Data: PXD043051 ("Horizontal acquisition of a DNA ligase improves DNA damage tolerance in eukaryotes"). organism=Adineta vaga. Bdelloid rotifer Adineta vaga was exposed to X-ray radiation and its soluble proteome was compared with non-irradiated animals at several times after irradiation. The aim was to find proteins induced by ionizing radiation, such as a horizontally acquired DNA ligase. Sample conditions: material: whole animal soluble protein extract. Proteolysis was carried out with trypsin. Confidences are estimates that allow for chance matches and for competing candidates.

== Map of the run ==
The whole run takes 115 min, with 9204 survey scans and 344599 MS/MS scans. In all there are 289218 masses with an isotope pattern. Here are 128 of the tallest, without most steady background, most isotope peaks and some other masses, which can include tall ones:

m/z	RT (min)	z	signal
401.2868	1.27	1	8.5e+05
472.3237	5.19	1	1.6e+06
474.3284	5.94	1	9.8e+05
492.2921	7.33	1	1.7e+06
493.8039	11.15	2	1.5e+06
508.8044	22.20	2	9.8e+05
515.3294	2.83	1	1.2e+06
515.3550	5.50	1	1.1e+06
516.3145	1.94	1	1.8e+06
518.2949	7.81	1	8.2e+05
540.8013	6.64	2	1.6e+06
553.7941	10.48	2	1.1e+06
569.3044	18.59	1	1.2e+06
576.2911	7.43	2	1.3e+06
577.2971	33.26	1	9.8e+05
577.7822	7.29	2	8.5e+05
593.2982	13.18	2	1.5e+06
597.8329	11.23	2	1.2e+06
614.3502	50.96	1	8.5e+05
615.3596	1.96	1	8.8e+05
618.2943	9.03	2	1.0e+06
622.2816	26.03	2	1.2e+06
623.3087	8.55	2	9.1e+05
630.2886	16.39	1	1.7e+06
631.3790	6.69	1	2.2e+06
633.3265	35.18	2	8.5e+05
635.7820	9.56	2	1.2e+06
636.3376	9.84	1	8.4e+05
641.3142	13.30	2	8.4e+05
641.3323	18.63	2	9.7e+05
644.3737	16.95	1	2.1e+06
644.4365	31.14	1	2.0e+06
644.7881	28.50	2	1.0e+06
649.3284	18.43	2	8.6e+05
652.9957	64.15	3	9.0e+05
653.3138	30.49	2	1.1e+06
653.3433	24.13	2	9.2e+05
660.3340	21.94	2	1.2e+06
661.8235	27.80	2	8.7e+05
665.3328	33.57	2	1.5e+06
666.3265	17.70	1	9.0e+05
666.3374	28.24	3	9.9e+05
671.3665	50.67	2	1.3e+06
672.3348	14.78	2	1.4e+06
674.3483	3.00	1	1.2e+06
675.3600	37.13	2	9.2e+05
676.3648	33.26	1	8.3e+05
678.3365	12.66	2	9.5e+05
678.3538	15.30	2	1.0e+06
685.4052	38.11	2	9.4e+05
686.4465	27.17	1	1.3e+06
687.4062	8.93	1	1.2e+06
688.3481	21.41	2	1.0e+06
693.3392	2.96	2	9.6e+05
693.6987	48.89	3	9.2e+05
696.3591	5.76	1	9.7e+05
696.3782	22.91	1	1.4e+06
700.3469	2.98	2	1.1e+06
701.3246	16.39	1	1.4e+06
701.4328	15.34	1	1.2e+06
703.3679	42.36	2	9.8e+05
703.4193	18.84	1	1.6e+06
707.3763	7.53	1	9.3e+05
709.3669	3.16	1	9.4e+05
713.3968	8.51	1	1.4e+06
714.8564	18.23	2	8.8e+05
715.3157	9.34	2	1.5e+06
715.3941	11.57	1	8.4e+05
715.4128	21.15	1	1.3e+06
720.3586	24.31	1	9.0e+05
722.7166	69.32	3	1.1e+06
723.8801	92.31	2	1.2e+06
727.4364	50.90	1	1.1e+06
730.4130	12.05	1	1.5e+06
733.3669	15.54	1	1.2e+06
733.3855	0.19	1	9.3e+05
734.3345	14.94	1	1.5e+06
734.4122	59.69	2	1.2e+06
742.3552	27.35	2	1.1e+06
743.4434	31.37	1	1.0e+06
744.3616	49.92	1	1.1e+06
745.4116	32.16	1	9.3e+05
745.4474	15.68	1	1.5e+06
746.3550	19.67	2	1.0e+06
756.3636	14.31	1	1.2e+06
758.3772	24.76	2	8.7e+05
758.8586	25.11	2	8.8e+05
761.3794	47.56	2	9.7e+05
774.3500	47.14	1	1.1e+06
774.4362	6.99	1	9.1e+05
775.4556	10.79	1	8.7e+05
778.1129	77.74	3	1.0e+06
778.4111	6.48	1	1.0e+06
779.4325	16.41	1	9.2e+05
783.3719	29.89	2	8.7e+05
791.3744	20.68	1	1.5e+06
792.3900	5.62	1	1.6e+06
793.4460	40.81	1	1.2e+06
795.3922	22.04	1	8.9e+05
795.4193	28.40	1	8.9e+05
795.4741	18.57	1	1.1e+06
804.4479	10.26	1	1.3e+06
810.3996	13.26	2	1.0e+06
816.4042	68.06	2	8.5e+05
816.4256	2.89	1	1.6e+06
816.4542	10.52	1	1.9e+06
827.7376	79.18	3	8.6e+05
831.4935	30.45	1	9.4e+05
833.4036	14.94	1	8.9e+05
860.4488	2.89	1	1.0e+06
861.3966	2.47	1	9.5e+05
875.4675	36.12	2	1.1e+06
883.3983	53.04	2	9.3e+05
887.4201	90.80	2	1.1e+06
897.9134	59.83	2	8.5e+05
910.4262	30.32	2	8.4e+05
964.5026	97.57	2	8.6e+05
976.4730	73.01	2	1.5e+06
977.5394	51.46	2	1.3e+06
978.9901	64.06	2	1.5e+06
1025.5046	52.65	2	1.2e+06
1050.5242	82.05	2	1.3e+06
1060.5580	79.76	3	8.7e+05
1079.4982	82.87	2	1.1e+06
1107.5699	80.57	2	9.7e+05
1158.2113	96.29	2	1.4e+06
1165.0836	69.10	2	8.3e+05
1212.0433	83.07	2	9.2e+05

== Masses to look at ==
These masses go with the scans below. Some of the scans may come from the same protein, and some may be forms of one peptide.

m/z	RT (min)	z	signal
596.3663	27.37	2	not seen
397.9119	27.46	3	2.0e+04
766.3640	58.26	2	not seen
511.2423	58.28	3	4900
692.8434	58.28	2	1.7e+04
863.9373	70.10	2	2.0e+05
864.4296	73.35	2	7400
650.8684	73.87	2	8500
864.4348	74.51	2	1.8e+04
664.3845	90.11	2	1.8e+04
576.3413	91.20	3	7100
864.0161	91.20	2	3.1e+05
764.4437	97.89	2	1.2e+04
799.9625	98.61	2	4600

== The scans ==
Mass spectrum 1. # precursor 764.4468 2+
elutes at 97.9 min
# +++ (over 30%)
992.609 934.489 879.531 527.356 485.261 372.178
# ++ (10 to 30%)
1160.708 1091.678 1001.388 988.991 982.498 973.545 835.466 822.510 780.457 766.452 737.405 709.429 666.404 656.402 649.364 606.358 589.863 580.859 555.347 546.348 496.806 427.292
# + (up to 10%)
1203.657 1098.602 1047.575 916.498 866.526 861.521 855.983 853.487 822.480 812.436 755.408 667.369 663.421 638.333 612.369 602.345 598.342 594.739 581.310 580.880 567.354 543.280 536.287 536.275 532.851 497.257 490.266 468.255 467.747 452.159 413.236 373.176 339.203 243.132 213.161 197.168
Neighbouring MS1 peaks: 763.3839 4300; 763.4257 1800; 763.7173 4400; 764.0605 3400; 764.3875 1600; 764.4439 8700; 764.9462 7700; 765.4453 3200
Assigned peaks: 536.28 y5, 649.36 y6, 973.55 y10, 213.16 b2, 427.29 b4, 555.35 b6, 612.37 b7, 709.43 b8, 822.51 b9, 879.53 b10, 992.61 b11, 1091.68 b12, 861.52 b10-H2O, 1160.71 b13-H2O, 527.36 a6, 339.20 internal AGPI, 567.35 internal PIGLVS
Putative peptide: VLITGAGPIGLVSM(ox)LA
Confidence: 99%
Protein: Sorbitol dehydrogenase (BJG266_LOCUS5958, A0A813SS01, Adineta steineri)

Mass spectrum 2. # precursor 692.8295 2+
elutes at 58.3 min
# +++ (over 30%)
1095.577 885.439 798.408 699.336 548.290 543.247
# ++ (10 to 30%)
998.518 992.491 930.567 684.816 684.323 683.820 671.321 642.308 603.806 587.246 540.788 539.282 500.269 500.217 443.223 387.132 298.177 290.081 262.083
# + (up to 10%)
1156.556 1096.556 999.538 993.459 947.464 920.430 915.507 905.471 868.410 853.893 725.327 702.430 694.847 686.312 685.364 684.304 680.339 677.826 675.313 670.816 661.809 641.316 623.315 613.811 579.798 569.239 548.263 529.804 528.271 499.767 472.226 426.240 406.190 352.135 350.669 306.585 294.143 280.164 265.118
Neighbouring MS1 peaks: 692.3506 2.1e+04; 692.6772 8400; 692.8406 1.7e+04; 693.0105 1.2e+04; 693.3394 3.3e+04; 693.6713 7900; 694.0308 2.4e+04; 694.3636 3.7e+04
Assigned peaks: 406.19 y3, 543.25 y4, 642.31 y5, 699.34 y6, 798.41 y7, 885.44 y8, 443.22 y8(2+), 998.52 y9, 499.77 y9(2+), 1095.58 y10, 548.29 y10(2+), 290.08 b2, 387.13 b3, 500.22 b4, 587.25 b5, 686.31 b6, 868.41 y8-NH3, 539.28 y10-H2O(2+), 603.81 y11-H2O(2+), 569.24 b5-H2O, 725.33 b7-H2O, 262.08 a2, 472.23 a4, 683.82 parent-H2O(2+), 684.30 parent-NH3(2+), 280.16 internal PLS-H2O, 298.18 internal PLS, 684.32 parent-H2O(2+)+i
Putative peptide: C(cam)EPLSVGVHAC(cam)R
Confidence: 99%
Protein: Sorbitol dehydrogenase (BJG266_LOCUS5958, A0A813SS01, Adineta steineri)

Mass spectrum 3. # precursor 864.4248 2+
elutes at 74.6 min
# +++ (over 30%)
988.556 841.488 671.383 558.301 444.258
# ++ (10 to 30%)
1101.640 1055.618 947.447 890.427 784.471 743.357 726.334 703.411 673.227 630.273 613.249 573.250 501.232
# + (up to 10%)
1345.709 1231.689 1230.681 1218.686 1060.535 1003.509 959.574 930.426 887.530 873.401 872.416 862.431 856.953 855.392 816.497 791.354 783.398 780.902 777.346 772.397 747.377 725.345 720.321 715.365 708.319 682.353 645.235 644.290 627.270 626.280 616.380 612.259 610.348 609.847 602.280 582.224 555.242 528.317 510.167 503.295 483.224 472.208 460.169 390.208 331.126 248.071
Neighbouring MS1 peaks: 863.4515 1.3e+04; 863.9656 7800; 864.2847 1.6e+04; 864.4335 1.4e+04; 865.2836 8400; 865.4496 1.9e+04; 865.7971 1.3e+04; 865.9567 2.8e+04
Assigned peaks: 390.21 y4, 503.30 y5, 616.38 y6, 703.41 y7, 816.50 y8, 887.53 y9, 1055.62 y11, 528.32 y11(2+), 1218.69 y12, 609.85 y12(2+), 747.38 y14(2+), 510.17 b4, 673.23 b5, 645.24 a5, 610.35 y12(2+)+i
Putative peptide: YAN(deam)C(cam)YPAALSLIASGR
Confidence: 90%
Protein: Sorbitol dehydrogenase (BJG266_LOCUS5958, A0A813SS01, Adineta steineri)

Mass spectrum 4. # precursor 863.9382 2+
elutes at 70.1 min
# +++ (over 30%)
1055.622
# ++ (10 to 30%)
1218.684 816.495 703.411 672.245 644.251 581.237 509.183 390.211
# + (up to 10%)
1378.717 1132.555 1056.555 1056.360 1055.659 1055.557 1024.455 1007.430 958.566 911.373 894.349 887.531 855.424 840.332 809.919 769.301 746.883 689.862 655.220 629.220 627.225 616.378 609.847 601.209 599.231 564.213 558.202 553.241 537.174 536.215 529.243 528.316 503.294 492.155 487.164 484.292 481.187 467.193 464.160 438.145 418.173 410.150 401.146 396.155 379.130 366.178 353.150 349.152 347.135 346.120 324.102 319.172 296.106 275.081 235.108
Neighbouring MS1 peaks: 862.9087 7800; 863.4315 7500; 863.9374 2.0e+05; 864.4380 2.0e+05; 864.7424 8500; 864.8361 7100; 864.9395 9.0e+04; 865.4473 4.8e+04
Relative to scan 3, the neutral mass is about 0.97 Da lighter. The peaks in common include that scan's y6, y7, y8, y9, y11, y11(2+), y12 and y12(2+). Shifted by that mass, divided by the ion's charge: that scan's b4 to 509.18, b5 to 672.25, y14(2+) to 746.88.
Assigned peaks: 319.17 y3, 390.21 y4, 503.29 y5, 616.38 y6, 703.41 y7, 816.50 y8, 887.53 y9, 958.57 y10, 1055.62 y11, 528.32 y11(2+), 1218.68 y12, 609.85 y12(2+), 1378.72 y13, 689.86 y13(2+), 746.88 y14(2+), 235.11 b2, 349.15 b3, 509.18 b4, 672.25 b5, 769.30 b6, 840.33 b7, 911.37 b8, 1024.46 b9, 492.16 b4-NH3, 655.22 b5-NH3, 894.35 b8-NH3, 1007.43 b9-NH3, 481.19 a4, 644.25 a5, 855.42 parent-NH3(2+), 275.08 internal NC(cam), 296.11 internal C(cam)Y-CO, 324.10 internal C(cam)Y, 346.12 internal ANC(cam), 438.15 internal NC(cam)Y
Putative peptide: YANC(cam)YPAALSLIASGR
Confidence: 99%
Protein: Sorbitol dehydrogenase (BJG266_LOCUS5958, A0A813SS01, Adineta steineri)

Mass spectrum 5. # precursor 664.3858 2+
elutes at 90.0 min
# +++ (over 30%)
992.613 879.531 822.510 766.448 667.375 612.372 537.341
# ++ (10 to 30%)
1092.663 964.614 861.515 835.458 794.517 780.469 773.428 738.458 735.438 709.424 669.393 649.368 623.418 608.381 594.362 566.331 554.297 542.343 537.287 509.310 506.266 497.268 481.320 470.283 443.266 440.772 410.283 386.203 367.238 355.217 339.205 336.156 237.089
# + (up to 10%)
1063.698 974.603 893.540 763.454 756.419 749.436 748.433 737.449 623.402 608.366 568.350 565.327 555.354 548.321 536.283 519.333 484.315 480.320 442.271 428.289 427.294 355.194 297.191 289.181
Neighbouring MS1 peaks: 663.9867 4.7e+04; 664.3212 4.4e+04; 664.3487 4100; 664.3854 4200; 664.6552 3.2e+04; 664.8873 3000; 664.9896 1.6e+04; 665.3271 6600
Against scan 1, the neutral mass is about 200.12 Da lighter. Shared peaks include scan 1's b4, b6, b7, b8, b9, b10 and b11. Moved by the same mass: that scan's y5 to 336.16 (y3 here), y10 to 773.43 (y8 here).
Assigned peaks: 237.09 y2, 336.16 y3, 506.27 y5, 773.43 y8, 427.29 b4, 484.32 b5, 555.35 b6, 612.37 b7, 709.42 b8, 822.51 b9, 879.53 b10, 992.61 b11, 537.34 b6-H2O, 594.36 b7-H2O, 861.52 b10-H2O, 974.60 b11-H2O, 794.52 a9, 964.61 a11, 339.21 internal AGPI, 480.32 internal PIGLV
Putative peptide: VLITGAGPIGLVSM
Confidence: 99%
Protein: Sorbitol dehydrogenase (BJG266_LOCUS5958, A0A813SS01, Adineta steineri)

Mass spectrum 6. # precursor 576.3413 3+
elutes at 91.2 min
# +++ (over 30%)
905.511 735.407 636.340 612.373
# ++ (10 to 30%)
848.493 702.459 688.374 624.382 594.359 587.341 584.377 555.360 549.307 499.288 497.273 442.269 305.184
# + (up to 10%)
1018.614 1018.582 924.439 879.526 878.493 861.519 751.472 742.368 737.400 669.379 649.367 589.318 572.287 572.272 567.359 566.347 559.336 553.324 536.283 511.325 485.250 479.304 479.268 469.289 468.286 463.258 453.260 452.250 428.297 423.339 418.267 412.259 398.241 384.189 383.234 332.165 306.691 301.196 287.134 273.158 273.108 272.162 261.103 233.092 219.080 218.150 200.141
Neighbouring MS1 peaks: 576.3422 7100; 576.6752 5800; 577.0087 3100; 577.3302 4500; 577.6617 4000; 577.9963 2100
Compared with scan 1, the neutral mass is about 199.12 Da heavier. The peaks in common include that scan's b7 and b10. Moved by the same mass: scan 1's y5 to 735.41 (y7 here), y6 to 848.49 (y8 here).
Assigned peaks: 218.15 y2, 549.31 y5, 636.34 y6, 735.41 y7, 848.49 y8, 905.51 y9, 453.26 y9(2+), 1018.58 y10, 612.37 b7, 879.53 b10, 200.14 y2-H2O, 272.16 y3-NH3, 594.36 b7-H2O, 861.52 b10-H2O, 584.38 a7, 287.13 internal TGAG, 332.17 internal M(ox)LA
Putative peptide: VLITGAGPIGLVSM(ox)LAAK
Confidence: 99%
Protein: Sorbitol dehydrogenase (BJG266_LOCUS5958, A0A813SS01, Adineta steineri)

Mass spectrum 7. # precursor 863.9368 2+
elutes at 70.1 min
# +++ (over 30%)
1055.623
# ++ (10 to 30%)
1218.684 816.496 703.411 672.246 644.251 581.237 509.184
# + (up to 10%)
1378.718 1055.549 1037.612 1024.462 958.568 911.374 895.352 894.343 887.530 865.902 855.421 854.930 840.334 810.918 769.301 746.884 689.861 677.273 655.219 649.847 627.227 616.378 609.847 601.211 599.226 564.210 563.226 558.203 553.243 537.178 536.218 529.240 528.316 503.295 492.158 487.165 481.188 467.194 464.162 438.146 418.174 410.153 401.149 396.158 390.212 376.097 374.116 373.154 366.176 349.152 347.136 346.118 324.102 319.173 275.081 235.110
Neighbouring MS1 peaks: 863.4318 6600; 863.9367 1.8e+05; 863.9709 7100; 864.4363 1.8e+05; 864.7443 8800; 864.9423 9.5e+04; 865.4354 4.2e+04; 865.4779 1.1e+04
Same precursor as scan 4 and at about the same time. Recurring here: that scan's y10, y11, y11(2+), y12, y12(2+), y13, y13(2+) and y14(2+).
Assigned peaks: 319.17 y3, 390.21 y4, 503.30 y5, 616.38 y6, 703.41 y7, 816.50 y8, 887.53 y9, 958.57 y10, 1055.62 y11, 528.32 y11(2+), 1218.68 y12, 609.85 y12(2+), 1378.72 y13, 689.86 y13(2+), 746.88 y14(2+), 235.11 b2, 349.15 b3, 509.18 b4, 672.25 b5, 769.30 b6, 840.33 b7, 911.37 b8, 1024.46 b9, 1037.61 y11-H2O, 492.16 b4-NH3, 655.22 b5-NH3, 894.34 b8-NH3, 481.19 a4, 644.25 a5, 854.93 parent-H2O(2+), 855.42 parent-NH3(2+), 275.08 internal NC(cam), 324.10 internal C(cam)Y, 346.12 internal ANC(cam), 438.15 internal NC(cam)Y, 895.35 b8-NH3+i
Putative peptide: YANC(cam)YPAALSLIASGR
Confidence: 99%
Protein: Sorbitol dehydrogenase (BJG266_LOCUS5958, A0A813SS01, Adineta steineri)

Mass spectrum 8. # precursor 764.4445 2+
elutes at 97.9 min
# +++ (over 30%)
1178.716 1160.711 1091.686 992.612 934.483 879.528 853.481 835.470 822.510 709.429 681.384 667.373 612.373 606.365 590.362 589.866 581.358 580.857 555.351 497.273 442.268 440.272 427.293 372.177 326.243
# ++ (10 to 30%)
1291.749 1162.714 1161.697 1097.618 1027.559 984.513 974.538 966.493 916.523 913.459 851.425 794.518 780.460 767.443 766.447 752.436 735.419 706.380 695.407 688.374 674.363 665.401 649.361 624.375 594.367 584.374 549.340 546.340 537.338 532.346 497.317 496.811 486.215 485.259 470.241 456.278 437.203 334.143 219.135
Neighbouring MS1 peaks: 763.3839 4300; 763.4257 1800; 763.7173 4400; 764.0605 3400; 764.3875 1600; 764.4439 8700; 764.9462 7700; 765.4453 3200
Same precursor as scan 1 and at about the same time. Shared peaks include that scan's b6, b7, b8, b9, b10, b11, b12 and y6.
Assigned peaks: 437.20 y4, 649.36 y6, 706.38 y7, 916.52 y9, 326.24 b3, 427.29 b4, 555.35 b6, 612.37 b7, 709.43 b8, 822.51 b9, 879.53 b10, 992.61 b11, 1091.69 b12, 1178.72 b13, 688.37 y7-H2O, 537.34 b6-H2O, 594.37 b7-H2O, 1160.71 b13-H2O, 584.37 a7, 794.52 a9, 334.14 internal VSM(ox)
Putative peptide: VLITGAGPIGLVSM(ox)LA
Confidence: 99%
Protein: Sorbitol dehydrogenase (BJG266_LOCUS5958, A0A813SS01, Adineta steineri)

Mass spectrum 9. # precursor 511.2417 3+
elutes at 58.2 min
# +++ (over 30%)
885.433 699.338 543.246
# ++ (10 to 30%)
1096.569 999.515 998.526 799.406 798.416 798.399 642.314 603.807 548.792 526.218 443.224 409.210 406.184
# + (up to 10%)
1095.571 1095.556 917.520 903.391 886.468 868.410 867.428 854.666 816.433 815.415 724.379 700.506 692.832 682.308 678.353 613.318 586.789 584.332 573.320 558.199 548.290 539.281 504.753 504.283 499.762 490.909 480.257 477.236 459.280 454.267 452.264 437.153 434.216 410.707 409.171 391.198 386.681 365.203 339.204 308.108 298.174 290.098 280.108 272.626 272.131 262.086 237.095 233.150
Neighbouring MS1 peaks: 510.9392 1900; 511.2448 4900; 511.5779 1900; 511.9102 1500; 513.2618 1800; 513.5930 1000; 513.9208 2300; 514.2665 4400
Relative to scan 2, this peptide measures about 147.06 Da heavier. The peaks in common include that scan's y6, y7, y8, y8(2+), y9, y9(2+), y10 and y10(2+).
Assigned peaks: 406.18 y3, 543.25 y4, 272.13 y4(2+), 642.31 y5, 699.34 y6, 798.40 y7, 885.43 y8, 443.22 y8(2+), 998.53 y9, 499.76 y9(2+), 1095.57 y10, 548.29 y10(2+), 692.83 y12(2+), 308.11 b2, 437.15 b3, 526.22 y4-NH3, 682.31 y6-NH3, 391.20 y7-NH3(2+), 867.43 y8-H2O, 868.41 y8-NH3, 434.22 y8-H2O(2+), 539.28 y10-H2O(2+), 603.81 y11-H2O(2+), 290.10 b2-H2O, 280.11 a2, 298.17 internal PLS, 454.27 internal PLSVG
Putative peptide: FC(cam)EPLSVGVHAC(cam)R
Confidence: 99%
Protein: Sorbitol dehydrogenase (BJG266_LOCUS5958, A0A813SS01, Adineta steineri)

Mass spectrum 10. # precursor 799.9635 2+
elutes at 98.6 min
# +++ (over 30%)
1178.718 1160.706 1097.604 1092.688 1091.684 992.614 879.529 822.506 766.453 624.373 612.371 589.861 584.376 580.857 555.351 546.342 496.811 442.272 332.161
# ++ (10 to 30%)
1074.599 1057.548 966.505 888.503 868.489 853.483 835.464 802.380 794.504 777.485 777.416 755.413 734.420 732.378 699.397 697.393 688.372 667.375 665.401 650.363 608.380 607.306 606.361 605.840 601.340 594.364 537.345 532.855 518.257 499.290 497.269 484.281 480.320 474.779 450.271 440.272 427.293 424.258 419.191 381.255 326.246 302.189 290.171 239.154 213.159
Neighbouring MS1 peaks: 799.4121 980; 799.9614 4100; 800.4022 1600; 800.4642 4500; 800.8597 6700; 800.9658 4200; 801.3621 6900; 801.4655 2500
Relative to scan 1, the neutral mass is about 71.03 Da heavier. The peaks in common include scan 1's b2, b4, b6, b7, b9, b10, b11 and b12. Shifted by that mass: scan 1's y5 to 607.31 (y6 here).
Assigned peaks: 607.31 y6, 777.42 y8, 213.16 b2, 326.25 b3, 427.29 b4, 555.35 b6, 612.37 b7, 822.51 b9, 879.53 b10, 992.61 b11, 1091.68 b12, 1178.72 b13, 1097.60 y12-H2O, 537.35 b6-H2O, 594.36 b7-H2O, 1160.71 b13-H2O, 584.38 a7, 332.16 internal M(ox)LA, 480.32 internal PIGLV, 1092.69 b12+i
Putative peptide: VLITGAGPIGLVSM(ox)LAA
Confidence: 99%
Protein: Sorbitol dehydrogenase (BJG266_LOCUS5958, A0A813SS01, Adineta steineri)

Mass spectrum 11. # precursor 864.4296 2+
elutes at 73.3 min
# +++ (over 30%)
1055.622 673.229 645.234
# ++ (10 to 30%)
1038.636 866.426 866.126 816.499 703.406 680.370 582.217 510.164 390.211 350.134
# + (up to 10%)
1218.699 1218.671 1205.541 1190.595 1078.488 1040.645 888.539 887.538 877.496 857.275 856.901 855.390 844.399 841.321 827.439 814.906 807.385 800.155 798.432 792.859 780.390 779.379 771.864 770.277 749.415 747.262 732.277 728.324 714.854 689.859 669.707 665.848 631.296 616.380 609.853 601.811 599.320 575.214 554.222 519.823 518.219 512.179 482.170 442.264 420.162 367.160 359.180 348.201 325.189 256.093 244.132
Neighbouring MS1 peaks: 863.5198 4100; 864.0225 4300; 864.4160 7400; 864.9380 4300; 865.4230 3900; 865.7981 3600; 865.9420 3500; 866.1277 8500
The same precursor as scan 3. Recurring here: that scan's y4, y6, y7, y8, y9, y11, y12 and y12(2+).
Assigned peaks: 390.21 y4, 616.38 y6, 703.41 y7, 816.50 y8, 887.54 y9, 1055.62 y11, 1218.67 y12, 609.85 y12(2+), 689.86 y13(2+), 350.13 b3, 510.16 b4, 673.23 b5, 770.28 b6, 841.32 b7, 482.17 a4, 645.23 a5, 888.54 y9+i
Putative peptide: YAN(deam)C(cam)YPAALSLIASGR
Confidence: 95%
Protein: Sorbitol dehydrogenase (BJG266_LOCUS5958, A0A813SS01, Adineta steineri)

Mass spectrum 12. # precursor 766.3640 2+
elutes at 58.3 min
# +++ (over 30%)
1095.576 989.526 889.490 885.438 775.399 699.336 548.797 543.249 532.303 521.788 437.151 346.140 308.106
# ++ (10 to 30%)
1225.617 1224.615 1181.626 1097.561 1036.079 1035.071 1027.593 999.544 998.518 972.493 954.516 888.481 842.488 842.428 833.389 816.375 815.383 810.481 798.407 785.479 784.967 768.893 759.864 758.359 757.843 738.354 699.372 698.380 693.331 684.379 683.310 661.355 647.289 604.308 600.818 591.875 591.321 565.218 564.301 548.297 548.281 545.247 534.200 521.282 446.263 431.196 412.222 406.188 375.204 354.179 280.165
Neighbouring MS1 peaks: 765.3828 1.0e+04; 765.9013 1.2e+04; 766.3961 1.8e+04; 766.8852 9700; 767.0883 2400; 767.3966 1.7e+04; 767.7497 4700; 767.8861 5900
Same neutral mass as scan 9, at another charge and at about the same time. Shared peaks include scan 9's y3, y4, y6, y7, y8, y9, y10 and y10(2+).
Assigned peaks: 406.19 y3, 543.25 y4, 699.34 y6, 798.41 y7, 885.44 y8, 998.52 y9, 1095.58 y10, 548.30 y10(2+), 1224.62 y11, 308.11 b2, 437.15 b3, 534.20 b4, 647.29 b5, 833.39 b7, 604.31 y11-NH3(2+), 815.38 b7-H2O, 757.84 parent-NH3(2+), 548.80 y10(2+)+i, 1225.62 y11+i
Putative peptide: FC(cam)EPLSVGVHAC(cam)R
Confidence: 99%
Protein: Sorbitol dehydrogenase (BJG266_LOCUS5958, A0A813SS01, Adineta steineri)

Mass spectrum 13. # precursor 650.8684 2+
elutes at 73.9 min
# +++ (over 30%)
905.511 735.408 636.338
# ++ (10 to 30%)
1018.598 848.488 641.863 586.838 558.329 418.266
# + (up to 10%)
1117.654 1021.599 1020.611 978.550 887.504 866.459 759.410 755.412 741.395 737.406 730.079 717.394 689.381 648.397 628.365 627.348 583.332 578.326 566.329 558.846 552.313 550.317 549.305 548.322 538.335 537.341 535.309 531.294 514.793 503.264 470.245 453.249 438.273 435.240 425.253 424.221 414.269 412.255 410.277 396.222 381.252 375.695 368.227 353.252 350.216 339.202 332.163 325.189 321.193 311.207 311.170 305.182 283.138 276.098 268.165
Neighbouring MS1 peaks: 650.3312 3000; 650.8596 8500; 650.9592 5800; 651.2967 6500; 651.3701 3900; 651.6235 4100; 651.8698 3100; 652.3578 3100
Compared with scan 6, this peptide measures about 426.28 Da lighter. Recurring here: scan 6's y5, y6, y7, y8, y9 and y10. Moved by the same mass: that scan's b10 to 453.25 (b6 here).
Assigned peaks: 549.31 y5, 636.34 y6, 735.41 y7, 848.49 y8, 905.51 y9, 1018.60 y10, 558.33 y11(2+), 586.84 y12(2+), 283.14 b4, 396.22 b5, 453.25 b6, 566.33 b7, 717.39 y7-H2O, 887.50 y9-H2O, 578.33 y12-NH3(2+), 435.24 b6-H2O, 548.32 b7-H2O, 368.23 a5, 425.25 a6, 538.34 a7, 641.86 parent-H2O(2+), 268.17 internal GPI, 325.19 internal GPIG, 332.16 internal M(ox)LA, 339.20 internal AGPI, 381.25 internal PIGL
Putative peptide: GAGPIGLVSM(ox)LAAK
Confidence: 99%
Protein: Sorbitol dehydrogenase (BJG266_LOCUS5958, A0A813SS01, Adineta steineri)

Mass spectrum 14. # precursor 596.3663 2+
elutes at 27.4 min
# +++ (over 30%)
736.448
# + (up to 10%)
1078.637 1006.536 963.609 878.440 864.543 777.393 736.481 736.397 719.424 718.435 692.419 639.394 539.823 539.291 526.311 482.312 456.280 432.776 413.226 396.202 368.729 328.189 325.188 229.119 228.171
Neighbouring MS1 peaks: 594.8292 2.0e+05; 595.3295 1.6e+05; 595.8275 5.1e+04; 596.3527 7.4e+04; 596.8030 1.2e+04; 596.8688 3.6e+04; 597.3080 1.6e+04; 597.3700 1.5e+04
Assigned peaks: 413.23 y3, 526.31 y4, 639.39 y5, 736.45 y6, 368.73 y6(2+), 864.54 y7, 432.78 y7(2+), 963.61 y8, 482.31 y8(2+), 1078.64 y9, 539.82 y9(2+), 229.12 b2, 328.19 b3, 456.28 b4, 396.20 y3-NH3, 718.44 y6-H2O, 719.42 y6-NH3, 228.17 internal VK
Putative peptide: IDVKPLITHR
Confidence: 99%
Protein: Sorbitol dehydrogenase (BJG266_LOCUS5958, A0A813SS01, Adineta steineri)

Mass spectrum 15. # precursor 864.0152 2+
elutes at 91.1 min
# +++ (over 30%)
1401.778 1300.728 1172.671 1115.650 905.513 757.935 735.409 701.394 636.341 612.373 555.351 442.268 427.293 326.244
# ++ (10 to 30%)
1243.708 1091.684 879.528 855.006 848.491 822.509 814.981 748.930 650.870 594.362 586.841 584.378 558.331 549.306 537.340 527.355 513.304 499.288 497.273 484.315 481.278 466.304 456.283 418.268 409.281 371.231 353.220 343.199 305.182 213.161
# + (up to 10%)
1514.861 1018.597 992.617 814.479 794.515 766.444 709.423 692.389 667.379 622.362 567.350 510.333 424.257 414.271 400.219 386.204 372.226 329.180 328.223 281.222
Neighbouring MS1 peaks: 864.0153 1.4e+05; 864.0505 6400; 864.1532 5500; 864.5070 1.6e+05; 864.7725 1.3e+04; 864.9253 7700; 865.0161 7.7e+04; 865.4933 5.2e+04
Same neutral mass as scan 6, at another charge and at about the same time. Recurring here: scan 6's b7, b10, y5, y6, y7, y8, y9 and y10.
Assigned peaks: 549.31 y5, 636.34 y6, 735.41 y7, 848.49 y8, 905.51 y9, 1018.60 y10, 1115.65 y11, 558.33 y11(2+), 1172.67 y12, 586.84 y12(2+), 1243.71 y13, 622.36 y13(2+), 1300.73 y14, 650.87 y14(2+), 1401.78 y15, 701.39 y15(2+), 1514.86 y16, 757.94 y16(2+), 814.48 y17(2+), 213.16 b2, 326.24 b3, 427.29 b4, 484.32 b5, 555.35 b6, 612.37 b7, 709.42 b8, 822.51 b9, 879.53 b10, 992.62 b11, 1091.68 b12, 692.39 y15-H2O(2+), 748.93 y16-H2O(2+), 409.28 b4-H2O, 466.30 b5-H2O, 537.34 b6-H2O, 594.36 b7-H2O, 527.36 a6, 584.38 a7, 794.52 a9, 855.01 parent-H2O(2+), 328.22 internal LIT, 343.20 internal ITGA, 567.35 internal PIGLVS, 814.98 y17(2+)+i
Putative peptide: VLITGAGPIGLVSM(ox)LAAK
Confidence: 99%
Protein: Sorbitol dehydrogenase (BJG266_LOCUS5958, A0A813SS01, Adineta steineri)

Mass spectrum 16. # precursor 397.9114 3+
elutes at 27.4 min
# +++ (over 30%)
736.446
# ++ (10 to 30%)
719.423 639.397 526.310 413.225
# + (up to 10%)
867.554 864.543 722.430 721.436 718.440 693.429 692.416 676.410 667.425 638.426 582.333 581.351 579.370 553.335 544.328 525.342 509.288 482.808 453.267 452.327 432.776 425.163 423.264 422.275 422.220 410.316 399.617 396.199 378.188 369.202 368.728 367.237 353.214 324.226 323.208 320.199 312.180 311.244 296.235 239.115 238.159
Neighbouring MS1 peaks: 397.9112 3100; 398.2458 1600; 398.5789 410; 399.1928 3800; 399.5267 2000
Same neutral mass as scan 14, at another charge and at about the same time. Recurring here: scan 14's y3, y4, y5, y6, y6(2+), y7 and y7(2+).
Assigned peaks: 312.18 y2, 413.23 y3, 526.31 y4, 639.40 y5, 320.20 y5(2+), 736.45 y6, 368.73 y6(2+), 864.54 y7, 432.78 y7(2+), 553.34 b5, 396.20 y3-NH3, 509.29 y4-NH3, 718.44 y6-H2O, 719.42 y6-NH3, 525.34 a5, 239.12 internal TH, 324.23 internal PLI, 452.33 internal KPLI
Putative peptide: IDVKPLITHR
Confidence: 99%
Protein: Sorbitol dehydrogenase (BJG266_LOCUS5958, A0A813SS01, Adineta steineri)

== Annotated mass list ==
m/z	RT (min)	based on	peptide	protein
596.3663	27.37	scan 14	IDVKPLITHR	Sorbitol dehydrogenase (A0A813SS01)
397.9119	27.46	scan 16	IDVKPLITHR	Sorbitol dehydrogenase (A0A813SS01)
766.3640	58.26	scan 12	FC(cam)EPLSVGVHAC(cam)R	Sorbitol dehydrogenase (A0A813SS01)
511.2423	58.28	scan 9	FC(cam)EPLSVGVHAC(cam)R	Sorbitol dehydrogenase (A0A813SS01)
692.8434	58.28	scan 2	C(cam)EPLSVGVHAC(cam)R	Sorbitol dehydrogenase (A0A813SS01)
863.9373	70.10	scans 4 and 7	YANC(cam)YPAALSLIASGR	Sorbitol dehydrogenase (A0A813SS01)
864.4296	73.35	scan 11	YAN(deam)C(cam)YPAALSLIASGR	Sorbitol dehydrogenase (A0A813SS01)
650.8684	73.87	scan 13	GAGPIGLVSM(ox)LAAK	Sorbitol dehydrogenase (A0A813SS01)
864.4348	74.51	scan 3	YAN(deam)C(cam)YPAALSLIASGR	Sorbitol dehydrogenase (A0A813SS01)
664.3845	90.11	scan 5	VLITGAGPIGLVSM	Sorbitol dehydrogenase (A0A813SS01)
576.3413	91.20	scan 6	VLITGAGPIGLVSM(ox)LAAK	Sorbitol dehydrogenase (A0A813SS01)
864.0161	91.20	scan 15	VLITGAGPIGLVSM(ox)LAAK	Sorbitol dehydrogenase (A0A813SS01)
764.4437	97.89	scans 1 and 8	VLITGAGPIGLVSM(ox)LA	Sorbitol dehydrogenase (A0A813SS01)
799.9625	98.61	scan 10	VLITGAGPIGLVSM(ox)LAA	Sorbitol dehydrogenase (A0A813SS01)

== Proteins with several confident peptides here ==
- Scans 1, 2, 3, 4, 5, 6, 7, 8, 9, 10, 11, 12, 13, 14, 15 and 16: 9 peptides of Sorbitol dehydrogenase (BJG266_LOCUS5958, A0A813SS01, Adineta steineri). These scans cover residues 153-165, 175-192 and 298-323 of its 354 residues.